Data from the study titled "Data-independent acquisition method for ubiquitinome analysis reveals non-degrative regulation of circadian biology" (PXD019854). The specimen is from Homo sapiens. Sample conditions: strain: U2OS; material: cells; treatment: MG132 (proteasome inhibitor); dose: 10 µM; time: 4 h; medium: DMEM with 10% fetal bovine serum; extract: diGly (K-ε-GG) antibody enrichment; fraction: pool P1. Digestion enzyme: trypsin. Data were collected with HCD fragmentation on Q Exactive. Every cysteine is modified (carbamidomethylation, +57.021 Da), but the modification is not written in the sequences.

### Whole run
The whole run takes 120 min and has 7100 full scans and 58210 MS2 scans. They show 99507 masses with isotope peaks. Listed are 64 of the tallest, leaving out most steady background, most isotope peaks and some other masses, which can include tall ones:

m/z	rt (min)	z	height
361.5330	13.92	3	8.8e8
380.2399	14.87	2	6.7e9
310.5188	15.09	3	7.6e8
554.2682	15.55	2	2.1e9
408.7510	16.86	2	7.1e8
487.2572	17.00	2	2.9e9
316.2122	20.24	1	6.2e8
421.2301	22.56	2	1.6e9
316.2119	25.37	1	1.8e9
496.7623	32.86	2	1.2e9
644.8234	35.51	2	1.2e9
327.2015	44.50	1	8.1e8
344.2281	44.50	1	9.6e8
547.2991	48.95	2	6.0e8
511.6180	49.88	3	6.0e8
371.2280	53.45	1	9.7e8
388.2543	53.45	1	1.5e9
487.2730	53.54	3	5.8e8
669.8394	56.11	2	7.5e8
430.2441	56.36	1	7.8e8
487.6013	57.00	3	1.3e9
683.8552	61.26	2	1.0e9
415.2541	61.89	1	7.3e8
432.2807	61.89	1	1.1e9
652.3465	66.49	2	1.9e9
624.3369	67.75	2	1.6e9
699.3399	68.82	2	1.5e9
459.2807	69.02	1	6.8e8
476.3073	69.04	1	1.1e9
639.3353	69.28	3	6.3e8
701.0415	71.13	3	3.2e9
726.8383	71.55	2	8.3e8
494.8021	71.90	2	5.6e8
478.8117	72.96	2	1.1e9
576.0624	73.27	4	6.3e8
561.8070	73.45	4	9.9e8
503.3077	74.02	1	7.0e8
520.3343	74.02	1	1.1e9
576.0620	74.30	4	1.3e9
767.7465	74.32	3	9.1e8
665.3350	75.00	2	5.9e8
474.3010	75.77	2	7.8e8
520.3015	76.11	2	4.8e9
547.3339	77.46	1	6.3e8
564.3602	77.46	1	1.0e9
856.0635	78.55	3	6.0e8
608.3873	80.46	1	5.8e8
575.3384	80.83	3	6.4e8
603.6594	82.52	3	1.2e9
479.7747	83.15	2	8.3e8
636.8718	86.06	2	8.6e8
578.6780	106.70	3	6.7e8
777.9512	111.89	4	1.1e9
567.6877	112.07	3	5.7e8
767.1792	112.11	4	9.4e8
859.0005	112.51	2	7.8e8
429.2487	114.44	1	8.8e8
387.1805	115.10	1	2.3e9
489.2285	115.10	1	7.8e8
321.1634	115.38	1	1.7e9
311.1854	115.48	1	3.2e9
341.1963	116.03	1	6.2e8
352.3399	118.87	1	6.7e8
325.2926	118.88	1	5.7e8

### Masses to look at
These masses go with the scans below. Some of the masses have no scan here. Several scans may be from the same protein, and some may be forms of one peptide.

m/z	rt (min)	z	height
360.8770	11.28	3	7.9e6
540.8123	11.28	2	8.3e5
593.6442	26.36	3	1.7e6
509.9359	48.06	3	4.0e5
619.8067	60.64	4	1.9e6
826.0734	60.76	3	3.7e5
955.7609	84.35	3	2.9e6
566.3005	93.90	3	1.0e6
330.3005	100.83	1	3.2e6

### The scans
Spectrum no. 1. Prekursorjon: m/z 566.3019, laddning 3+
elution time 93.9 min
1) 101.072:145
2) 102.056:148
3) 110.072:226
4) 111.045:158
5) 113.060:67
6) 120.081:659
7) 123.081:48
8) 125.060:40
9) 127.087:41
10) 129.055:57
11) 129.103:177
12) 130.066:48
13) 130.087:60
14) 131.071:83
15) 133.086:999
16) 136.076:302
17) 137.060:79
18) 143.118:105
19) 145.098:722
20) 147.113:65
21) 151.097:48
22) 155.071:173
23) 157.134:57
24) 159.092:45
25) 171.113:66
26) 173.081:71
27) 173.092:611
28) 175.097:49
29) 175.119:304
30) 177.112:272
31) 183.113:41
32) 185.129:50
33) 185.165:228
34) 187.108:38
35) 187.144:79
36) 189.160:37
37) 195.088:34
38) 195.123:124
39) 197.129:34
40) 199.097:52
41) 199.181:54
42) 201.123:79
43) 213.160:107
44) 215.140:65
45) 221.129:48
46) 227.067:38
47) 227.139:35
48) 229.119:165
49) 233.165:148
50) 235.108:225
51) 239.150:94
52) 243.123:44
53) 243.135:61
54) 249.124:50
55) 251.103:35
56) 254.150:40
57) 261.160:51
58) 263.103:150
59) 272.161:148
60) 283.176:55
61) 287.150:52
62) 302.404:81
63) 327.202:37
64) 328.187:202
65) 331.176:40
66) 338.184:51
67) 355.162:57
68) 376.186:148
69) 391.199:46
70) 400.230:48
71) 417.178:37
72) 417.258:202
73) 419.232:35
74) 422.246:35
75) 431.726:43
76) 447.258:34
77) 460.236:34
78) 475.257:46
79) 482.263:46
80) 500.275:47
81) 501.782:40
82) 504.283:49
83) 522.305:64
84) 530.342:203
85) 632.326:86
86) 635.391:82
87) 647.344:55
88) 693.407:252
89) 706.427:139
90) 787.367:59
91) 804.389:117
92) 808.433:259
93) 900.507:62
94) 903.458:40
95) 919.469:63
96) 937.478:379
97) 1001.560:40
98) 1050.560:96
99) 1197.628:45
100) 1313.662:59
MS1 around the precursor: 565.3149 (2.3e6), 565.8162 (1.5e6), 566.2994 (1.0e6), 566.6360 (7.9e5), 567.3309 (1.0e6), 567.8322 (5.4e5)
Fragment assignments: 175.119 y1 +R | 417.258 y2 +K(gg) | 530.342 y3 +L | 693.407 y4 +Y | 808.433 y5 +D | 937.478 y6 +E | 1050.560 y7 +I | 1197.628 y8 +F | 173.092 b2 +TA | 272.161 b3 +V | 500.275 b5 +LD | 647.344 b6 +F | 400.230 y2-NH3 | 919.469 y6-H2O | 460.236 y6-H2O(2+) | 254.150 b3-H2O | 482.263 b5-H2O | 145.098 a2 | 328.187 internal VLD | 376.186 internal LDF | 475.257 internal VLDF | 102.056 imm E | 120.081 imm F | 136.076 imm Y
Peptide call: TAVLDFIEDYLK(gg)R, probability 0.99
From: Syntaxin-18 (STX18, Q9P2W9)

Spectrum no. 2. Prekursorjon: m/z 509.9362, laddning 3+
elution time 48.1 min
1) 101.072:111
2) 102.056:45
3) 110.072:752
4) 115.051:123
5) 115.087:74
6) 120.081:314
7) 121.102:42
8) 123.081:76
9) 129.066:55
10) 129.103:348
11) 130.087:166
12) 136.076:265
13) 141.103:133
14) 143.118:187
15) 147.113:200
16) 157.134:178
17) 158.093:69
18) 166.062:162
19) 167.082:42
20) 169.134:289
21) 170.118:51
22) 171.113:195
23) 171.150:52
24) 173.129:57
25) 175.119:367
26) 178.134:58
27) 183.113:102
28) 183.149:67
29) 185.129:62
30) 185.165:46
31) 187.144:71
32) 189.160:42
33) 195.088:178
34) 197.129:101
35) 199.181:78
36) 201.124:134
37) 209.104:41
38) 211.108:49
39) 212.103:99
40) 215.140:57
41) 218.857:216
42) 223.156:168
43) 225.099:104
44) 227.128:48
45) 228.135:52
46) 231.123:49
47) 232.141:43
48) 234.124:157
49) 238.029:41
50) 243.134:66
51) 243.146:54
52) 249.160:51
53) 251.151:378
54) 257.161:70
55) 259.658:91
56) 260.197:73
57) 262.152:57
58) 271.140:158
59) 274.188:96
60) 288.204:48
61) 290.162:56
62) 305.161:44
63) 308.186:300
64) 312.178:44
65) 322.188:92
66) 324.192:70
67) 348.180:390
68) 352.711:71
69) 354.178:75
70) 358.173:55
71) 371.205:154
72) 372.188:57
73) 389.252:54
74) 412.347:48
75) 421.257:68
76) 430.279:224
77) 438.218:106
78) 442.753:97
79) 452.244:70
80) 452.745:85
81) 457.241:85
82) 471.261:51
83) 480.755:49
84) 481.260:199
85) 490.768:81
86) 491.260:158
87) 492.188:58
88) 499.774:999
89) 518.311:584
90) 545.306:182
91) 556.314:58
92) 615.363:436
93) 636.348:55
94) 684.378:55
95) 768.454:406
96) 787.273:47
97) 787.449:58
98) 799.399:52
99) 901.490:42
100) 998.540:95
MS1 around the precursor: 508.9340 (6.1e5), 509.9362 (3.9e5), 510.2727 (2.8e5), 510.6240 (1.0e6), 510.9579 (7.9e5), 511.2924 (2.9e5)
Fragment assignments: 175.119 y1 +R | 322.188 y2 +F | 421.257 y3 +V | 518.311 y4 +P | 259.658 y4(2+) | 615.363 y5 +P | 308.186 y5(2+) | 457.241 b3 +VK(gg)D | 799.399 b6 +IND | 158.093 y1-NH3 | 305.161 y2-NH3 | 120.081 imm F
Peptide call: VK(gg)DINDNPPVFR, probability 0.99
From: Protocadherin alpha-12 (PCDHA12, Q9UN75) (or a close relative)

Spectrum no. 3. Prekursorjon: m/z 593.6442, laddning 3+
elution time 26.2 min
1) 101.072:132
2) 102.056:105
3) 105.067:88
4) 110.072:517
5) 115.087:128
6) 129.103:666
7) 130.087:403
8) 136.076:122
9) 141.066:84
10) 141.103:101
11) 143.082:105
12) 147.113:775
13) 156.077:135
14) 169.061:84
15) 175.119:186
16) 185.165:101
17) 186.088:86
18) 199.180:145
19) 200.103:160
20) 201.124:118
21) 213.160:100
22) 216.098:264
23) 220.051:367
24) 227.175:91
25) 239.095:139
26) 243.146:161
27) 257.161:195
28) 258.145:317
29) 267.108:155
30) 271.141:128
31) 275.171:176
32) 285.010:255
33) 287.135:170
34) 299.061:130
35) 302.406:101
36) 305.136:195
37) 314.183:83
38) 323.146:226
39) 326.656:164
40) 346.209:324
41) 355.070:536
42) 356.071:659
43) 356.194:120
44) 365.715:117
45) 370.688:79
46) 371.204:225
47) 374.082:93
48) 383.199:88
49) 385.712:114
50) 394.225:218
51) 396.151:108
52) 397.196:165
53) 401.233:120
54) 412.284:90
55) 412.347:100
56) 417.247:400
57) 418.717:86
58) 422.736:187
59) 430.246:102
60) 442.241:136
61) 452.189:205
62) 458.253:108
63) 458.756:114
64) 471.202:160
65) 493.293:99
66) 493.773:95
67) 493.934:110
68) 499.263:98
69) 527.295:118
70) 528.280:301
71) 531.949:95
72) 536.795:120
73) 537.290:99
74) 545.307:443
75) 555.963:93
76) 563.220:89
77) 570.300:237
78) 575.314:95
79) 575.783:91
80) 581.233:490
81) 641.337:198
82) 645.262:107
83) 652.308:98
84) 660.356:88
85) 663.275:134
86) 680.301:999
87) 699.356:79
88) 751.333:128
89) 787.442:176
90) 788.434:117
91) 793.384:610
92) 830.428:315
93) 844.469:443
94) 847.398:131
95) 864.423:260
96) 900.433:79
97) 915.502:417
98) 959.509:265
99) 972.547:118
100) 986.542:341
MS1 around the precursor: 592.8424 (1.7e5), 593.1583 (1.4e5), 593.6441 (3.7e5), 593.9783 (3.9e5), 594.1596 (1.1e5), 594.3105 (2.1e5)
Fragment assignments: 147.113 y1 +K | 275.171 y2 +Q | 346.209 y3 +A | 417.247 y4 +A | 545.307 y5 +Q | 787.442 y6 +K(gg) | 394.225 y6(2+) | 844.469 y7 +G | 422.736 y7(2+) | 915.502 y8 +A | 458.253 y8(2+) | 986.542 y9 +A | 493.773 y9(2+) | 531.949 y14(3+) | 186.088 b2 +AN | 323.146 b3 +H | 452.189 b4 +E | 581.233 b5 +E | 680.301 b6 +V | 793.384 b7 +L | 397.196 b7(2+) | 864.423 b8 +A | 129.103 y1-H2O | 130.087 y1-NH3 | 257.161 y2-H2O | 258.145 y2-NH3 | 528.280 y5-NH3 | 385.712 y6-NH3(2+) | 169.061 b2-NH3 | 305.136 b3-H2O | 563.220 b5-H2O | 663.275 b6-NH3 | 847.398 b8-NH3 | 652.308 a6 | 115.087 internal AA-CO | 143.082 internal AA | 185.165 internal VL-CO | 200.103 internal QA | 213.160 internal VL | 267.108 internal HE | 271.141 internal QAA | 371.204 internal K(gg)Q | 396.151 internal HEE | 442.241 internal K(gg)QA | 499.263 internal AGK(gg)Q | 101.072 imm Q | 102.056 imm E | 110.072 imm H | 458.756 y8(2+) isotope
Peptide call: ANHEEVLAAGK(gg)QAAQK, probability 0.99
From: Purine nucleoside phosphorylase (PNP, P00491)

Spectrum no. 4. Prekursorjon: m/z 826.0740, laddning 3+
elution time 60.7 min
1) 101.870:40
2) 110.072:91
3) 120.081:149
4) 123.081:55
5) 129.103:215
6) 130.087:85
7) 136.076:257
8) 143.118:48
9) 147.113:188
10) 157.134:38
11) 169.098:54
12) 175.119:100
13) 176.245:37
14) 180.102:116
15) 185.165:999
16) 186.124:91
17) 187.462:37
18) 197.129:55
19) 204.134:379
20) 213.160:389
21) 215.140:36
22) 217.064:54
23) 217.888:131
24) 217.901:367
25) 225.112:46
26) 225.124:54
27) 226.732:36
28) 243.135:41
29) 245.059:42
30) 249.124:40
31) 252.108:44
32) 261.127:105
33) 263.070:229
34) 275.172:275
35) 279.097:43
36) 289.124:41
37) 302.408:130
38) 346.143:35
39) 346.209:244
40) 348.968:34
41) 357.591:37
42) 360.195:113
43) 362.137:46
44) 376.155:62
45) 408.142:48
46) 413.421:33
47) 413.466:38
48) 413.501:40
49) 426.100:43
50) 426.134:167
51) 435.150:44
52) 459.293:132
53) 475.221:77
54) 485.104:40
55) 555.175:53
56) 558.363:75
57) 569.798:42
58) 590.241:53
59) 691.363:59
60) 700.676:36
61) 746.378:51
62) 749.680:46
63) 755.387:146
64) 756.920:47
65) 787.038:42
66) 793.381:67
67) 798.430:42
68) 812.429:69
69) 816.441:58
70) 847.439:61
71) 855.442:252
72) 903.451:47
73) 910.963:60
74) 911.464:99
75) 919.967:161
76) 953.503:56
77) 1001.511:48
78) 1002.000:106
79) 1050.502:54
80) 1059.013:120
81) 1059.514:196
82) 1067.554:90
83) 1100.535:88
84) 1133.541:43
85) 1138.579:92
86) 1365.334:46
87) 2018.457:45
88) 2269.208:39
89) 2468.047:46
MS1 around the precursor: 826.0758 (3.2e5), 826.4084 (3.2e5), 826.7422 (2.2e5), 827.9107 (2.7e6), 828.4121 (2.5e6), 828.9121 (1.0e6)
Fragment assignments: 147.113 y1 +K | 204.134 y2 +G | 275.172 y3 +A | 346.209 y4 +A | 459.293 y5 +L | 558.363 y6 +V | 816.441 y8 +EE | 953.503 y9 +H | 1067.554 y10 +N | 1138.579 y11 +A | 569.798 y11(2+) | 755.387 y13(2+) +EK(gg) | 855.442 y15(2+) +SL | 919.967 y16(2+) +E | 1059.013 y18(2+) +DY | 213.160 b2 +VI | 360.195 b3 +M(ox) | 475.221 b4 +D | 129.103 y1-H2O | 130.087 y1-NH3 | 186.124 y2-H2O | 798.430 y8-H2O | 746.378 y13-H2O(2+) | 910.963 y16-H2O(2+) | 903.451 b8-CH4SO | 185.165 a2 | 215.140 internal LE-CO | 225.124 internal LE-H2O | 243.135 internal LE | 252.108 internal NH | 261.127 internal IM(ox) | 263.070 internal M(ox)D | 279.097 internal DY | 376.155 internal IM(ox)D | 408.142 internal DYE | 426.134 internal M(ox)DY | 555.175 internal M(ox)DYE | 110.072 imm H | 136.076 imm Y | 911.464 y16-H2O(2+) isotope | 1059.514 y18(2+) isotope
Peptide call: VIM(ox)DYESLEK(gg)ANHEEVLAAGK, probability 0.99
From: Purine nucleoside phosphorylase (PNP, P00491)

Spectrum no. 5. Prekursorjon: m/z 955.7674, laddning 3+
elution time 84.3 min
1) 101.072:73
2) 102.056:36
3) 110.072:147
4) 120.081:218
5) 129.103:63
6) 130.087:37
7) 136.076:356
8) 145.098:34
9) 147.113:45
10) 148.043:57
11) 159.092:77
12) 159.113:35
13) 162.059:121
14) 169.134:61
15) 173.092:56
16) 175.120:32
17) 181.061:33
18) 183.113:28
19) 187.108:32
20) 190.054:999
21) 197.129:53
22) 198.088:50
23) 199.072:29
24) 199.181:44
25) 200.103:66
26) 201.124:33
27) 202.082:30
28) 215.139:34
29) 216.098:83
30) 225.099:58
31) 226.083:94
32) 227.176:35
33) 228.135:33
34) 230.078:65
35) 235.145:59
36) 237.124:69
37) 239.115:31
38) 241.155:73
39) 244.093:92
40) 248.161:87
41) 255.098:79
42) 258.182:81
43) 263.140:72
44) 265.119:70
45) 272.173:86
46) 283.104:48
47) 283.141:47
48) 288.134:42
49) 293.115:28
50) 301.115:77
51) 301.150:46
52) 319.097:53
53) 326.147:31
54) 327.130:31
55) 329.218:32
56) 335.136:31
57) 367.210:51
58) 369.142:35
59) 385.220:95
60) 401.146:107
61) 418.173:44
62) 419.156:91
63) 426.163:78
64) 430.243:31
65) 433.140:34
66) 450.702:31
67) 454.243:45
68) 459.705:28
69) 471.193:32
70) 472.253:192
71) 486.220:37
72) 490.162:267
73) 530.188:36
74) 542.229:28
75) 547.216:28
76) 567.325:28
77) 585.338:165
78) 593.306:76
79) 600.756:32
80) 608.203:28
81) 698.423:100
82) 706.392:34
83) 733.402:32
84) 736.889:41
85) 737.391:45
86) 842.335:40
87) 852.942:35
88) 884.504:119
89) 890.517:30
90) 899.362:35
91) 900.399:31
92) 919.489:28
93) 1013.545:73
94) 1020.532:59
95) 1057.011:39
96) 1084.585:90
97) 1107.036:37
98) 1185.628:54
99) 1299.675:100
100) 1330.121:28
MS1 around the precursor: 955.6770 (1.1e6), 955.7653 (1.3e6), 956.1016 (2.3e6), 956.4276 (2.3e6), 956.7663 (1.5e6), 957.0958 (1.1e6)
Fragment assignments: 147.113 y1 +K | 248.161 y2 +T | 385.220 y3 +H | 472.253 y4 +S | 585.338 y5 +L | 698.423 y6 +L | 884.504 y7 +W | 1013.545 y8 +E | 1084.585 y9 +A | 1185.628 y10 +T | 1299.675 y11 +N | 852.942 y13(2+) +YK(gg) | 1107.036 y17(2+) | 190.054 b1 +(ac)-M(ox) | 319.097 b2 +E | 433.140 b3 +N | 490.162 b4 +G | 129.103 y1-H2O | 130.087 y1-NH3 | 367.210 y3-H2O | 454.243 y4-H2O | 567.325 y5-H2O | 255.098 b2-CH4SO | 369.142 b3-CH4SO | 426.163 b4-CH4SO | 162.059 a1 | 145.098 internal TA-CO | 173.092 internal TA | 183.113 internal LS-H2O | 198.088 internal NT-H2O | 199.181 internal LL-CO | 201.124 internal LS | 216.098 internal NT | 225.099 internal SH | 226.083 internal EN-H2O | 227.176 internal LL | 237.124 internal YT-CO | 239.115 internal HT | 244.093 internal EN | 265.119 internal YT | 283.104 internal ENG-H2O | 293.115 internal YE | 301.115 internal ENG | 326.147 internal SHT | 335.136 internal NGY | 102.056 imm E | 110.072 imm H | 136.076 imm Y | 159.092 imm W
Peptide call: (ac)-M(ox)ENGYTYEDYK(gg)NTAEWLLSHTK, probability 0.90
From: Purine nucleoside phosphorylase (PNP, P00491)

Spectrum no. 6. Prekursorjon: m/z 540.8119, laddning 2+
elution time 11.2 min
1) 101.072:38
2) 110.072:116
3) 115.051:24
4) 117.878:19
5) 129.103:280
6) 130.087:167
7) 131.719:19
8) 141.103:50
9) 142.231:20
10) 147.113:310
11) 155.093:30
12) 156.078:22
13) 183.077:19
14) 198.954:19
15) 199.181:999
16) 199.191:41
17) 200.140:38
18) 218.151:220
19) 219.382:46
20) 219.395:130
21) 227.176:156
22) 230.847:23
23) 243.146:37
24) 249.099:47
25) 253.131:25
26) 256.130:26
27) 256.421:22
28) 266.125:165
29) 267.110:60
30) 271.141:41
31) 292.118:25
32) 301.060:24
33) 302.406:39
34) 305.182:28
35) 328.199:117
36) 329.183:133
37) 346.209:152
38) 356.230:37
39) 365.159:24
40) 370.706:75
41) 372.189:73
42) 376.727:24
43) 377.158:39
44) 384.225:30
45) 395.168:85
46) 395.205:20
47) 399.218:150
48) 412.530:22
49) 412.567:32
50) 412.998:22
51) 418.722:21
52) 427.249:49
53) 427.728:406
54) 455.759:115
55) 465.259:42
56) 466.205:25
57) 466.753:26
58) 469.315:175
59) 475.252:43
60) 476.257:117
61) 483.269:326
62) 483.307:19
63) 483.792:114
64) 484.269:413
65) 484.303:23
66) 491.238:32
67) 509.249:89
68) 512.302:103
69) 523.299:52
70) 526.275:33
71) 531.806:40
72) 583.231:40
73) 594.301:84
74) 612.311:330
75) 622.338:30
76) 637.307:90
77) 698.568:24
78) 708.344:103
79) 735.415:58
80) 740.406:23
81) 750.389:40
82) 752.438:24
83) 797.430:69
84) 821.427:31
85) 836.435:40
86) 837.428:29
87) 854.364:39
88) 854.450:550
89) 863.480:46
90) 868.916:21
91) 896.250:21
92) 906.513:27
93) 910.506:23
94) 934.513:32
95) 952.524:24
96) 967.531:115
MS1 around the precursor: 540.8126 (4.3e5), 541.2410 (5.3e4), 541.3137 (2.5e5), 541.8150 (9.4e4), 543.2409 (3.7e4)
Fragment assignments: 147.113 y1 +K | 218.151 y2 +A | 346.209 y3 +Q | 483.269 y4 +H | 612.311 y5 +E | 854.450 y6 +K(gg) | 427.728 y6(2+) | 967.531 y7 +L | 484.269 y7(2+) | 227.176 b2 +LL | 469.315 b3 +K(gg) | 735.415 b5 +EH | 863.480 b6 +Q | 934.513 b7 +A | 129.103 y1-H2O | 130.087 y1-NH3 | 200.140 y2-H2O | 328.199 y3-H2O | 329.183 y3-NH3 | 465.259 y4-H2O | 594.301 y5-H2O | 836.435 y6-H2O | 837.428 y6-NH3 | 418.722 y6-H2O(2+) | 199.181 a2 | 906.513 a7 | 531.806 precursor-H2O(2+) | 249.099 internal EH-H2O | 266.125 internal HQ | 267.110 internal EH | 356.230 internal LK(gg) | 372.189 internal K(gg)E | 377.158 internal EHQ-H2O | 395.168 internal EHQ | 466.205 internal EHQA | 491.238 internal K(gg)EH-H2O | 509.249 internal K(gg)EH | 637.307 internal K(gg)EHQ | 101.072 imm Q | 110.072 imm H
Peptide call: LLK(gg)EHQAK, probability 0.99
From: Biogenesis of lysosome-related organelles complex 1 subunit 1 (BLOC1S1, P78537)

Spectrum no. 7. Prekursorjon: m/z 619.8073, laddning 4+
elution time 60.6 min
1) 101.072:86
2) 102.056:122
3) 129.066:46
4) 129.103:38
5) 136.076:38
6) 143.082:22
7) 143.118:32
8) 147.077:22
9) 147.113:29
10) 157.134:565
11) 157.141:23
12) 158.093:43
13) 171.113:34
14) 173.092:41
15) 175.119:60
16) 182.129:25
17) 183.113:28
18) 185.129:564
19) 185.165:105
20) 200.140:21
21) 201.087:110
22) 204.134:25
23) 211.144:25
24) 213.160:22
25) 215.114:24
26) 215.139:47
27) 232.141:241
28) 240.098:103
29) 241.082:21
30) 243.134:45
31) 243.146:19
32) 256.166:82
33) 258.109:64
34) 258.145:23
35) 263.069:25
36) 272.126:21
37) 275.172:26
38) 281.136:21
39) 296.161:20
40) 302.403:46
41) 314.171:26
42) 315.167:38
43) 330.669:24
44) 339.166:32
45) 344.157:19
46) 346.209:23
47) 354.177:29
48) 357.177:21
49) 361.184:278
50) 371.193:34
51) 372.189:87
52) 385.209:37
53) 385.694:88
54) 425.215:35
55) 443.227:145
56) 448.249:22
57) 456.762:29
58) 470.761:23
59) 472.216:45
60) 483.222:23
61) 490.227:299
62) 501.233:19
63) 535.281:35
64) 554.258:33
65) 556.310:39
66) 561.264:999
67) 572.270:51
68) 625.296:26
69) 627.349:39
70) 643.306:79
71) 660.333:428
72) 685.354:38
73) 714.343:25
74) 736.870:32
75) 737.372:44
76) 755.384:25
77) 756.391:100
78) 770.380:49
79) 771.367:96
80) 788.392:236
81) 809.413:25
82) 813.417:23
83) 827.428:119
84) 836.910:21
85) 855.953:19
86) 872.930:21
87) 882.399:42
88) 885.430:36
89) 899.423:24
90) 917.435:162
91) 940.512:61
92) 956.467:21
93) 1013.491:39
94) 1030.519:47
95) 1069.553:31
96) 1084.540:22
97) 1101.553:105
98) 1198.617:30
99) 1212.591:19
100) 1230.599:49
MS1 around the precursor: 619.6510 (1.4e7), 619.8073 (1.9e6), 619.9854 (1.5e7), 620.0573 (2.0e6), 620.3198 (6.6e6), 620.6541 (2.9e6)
The same neutral mass as scan 4, at another charge and at about the same time. Recurring here: scan 4's b2, y1, y2, y3, y4 and y13(2+).
Fragment assignments: 147.113 y1 +K | 204.134 y2 +G | 275.172 y3 +A | 346.209 y4 +A | 755.384 y13(2+) | 213.160 b2 +VI | 554.258 b13(3+) | 129.103 y1-H2O | 258.145 y3-NH3 | 185.165 a2 | 102.056 imm E | 136.076 imm Y
Peptide call: VIM(ox)DYESLEK(gg)ANHEEVLAAGK, probability 0.85 or VIM(ox)DYESLEKANHEEVLAAGK(gg), probability 0.05
The fragments leave the site open.
From: Purine nucleoside phosphorylase (PNP, P00491)

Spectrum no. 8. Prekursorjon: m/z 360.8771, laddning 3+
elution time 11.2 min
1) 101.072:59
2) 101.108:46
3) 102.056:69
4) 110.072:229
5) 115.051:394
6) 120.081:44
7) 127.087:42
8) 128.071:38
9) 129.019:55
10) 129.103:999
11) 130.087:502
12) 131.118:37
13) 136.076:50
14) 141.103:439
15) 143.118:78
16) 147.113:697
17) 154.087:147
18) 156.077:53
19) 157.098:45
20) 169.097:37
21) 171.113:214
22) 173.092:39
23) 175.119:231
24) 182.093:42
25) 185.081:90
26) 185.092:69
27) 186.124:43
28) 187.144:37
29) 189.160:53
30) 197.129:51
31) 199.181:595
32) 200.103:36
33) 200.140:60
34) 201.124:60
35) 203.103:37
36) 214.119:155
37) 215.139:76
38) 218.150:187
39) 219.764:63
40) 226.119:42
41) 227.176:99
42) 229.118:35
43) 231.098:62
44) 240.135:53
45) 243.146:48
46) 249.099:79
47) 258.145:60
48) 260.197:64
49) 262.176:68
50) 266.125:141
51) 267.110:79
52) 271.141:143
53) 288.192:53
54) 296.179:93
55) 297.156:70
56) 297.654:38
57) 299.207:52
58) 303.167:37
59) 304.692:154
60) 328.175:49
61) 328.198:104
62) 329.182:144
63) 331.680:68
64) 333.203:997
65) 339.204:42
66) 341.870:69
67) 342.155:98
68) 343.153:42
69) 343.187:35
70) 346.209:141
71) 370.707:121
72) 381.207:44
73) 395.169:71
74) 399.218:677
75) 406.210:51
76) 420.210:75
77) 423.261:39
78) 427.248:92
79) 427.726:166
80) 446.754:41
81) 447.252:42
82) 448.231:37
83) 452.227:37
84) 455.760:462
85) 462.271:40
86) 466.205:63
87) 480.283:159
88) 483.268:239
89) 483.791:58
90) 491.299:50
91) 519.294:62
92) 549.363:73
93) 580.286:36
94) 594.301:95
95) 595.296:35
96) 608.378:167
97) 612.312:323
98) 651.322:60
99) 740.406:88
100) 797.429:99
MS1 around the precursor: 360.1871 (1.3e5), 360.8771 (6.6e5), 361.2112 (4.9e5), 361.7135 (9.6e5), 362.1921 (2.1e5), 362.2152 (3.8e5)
The same neutral mass as scan 6, at another charge and at about the same time. Shared peaks include that scan's b2, y1, y2, y3, y4, y5 and y6(2+).
Fragment assignments: 147.113 y1 +K | 218.150 y2 +A | 346.209 y3 +Q | 483.268 y4 +H | 612.312 y5 +E | 427.726 y6(2+) +K(gg) | 227.176 b2 +LL | 129.103 y1-H2O | 130.087 y1-NH3 | 200.140 y2-H2O | 201.124 y2-NH3 | 328.198 y3-H2O | 329.182 y3-NH3 | 594.301 y5-H2O | 297.654 y5-H2O(2+) | 199.181 a2 | 395.169 internal EHQ | 466.205 internal EHQA | 101.072 imm Q | 101.108 imm K | 102.056 imm E | 110.072 imm H
Peptide call: LLK(gg)EHQAK, probability 0.99
From: Biogenesis of lysosome-related organelles complex 1 subunit 1 (BLOC1S1, P78537)

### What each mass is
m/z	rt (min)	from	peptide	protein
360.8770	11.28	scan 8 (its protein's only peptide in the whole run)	LLK(gg)EHQAK	BLOC1S1 (rests on one peptide)
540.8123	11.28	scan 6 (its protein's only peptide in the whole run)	LLK(gg)EHQAK	BLOC1S1 (rests on one peptide)
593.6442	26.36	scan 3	ANHEEVLAAGK(gg)QAAQK	PNP
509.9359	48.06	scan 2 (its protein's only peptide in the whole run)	VK(gg)DINDNPPVFR	PCDHA12 (or a close relative) (rests on one peptide)
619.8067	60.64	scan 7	VIM(ox)DYESLEK(gg)ANHEEVLAAGK (site uncertain)	PNP
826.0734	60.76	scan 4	VIM(ox)DYESLEK(gg)ANHEEVLAAGK	PNP
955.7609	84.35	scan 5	(ac)-M(ox)ENGYTYEDYK(gg)NTAEWLLSHTK	PNP
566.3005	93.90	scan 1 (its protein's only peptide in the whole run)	TAVLDFIEDYLK(gg)R	STX18 (rests on one peptide)
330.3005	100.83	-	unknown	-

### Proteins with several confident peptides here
- Scans 3, 4, 5 and 7: 3 peptides of Purine nucleoside phosphorylase (PNP, P00491). These scans cover residues 1-22 and 245-270 of its 289 residues.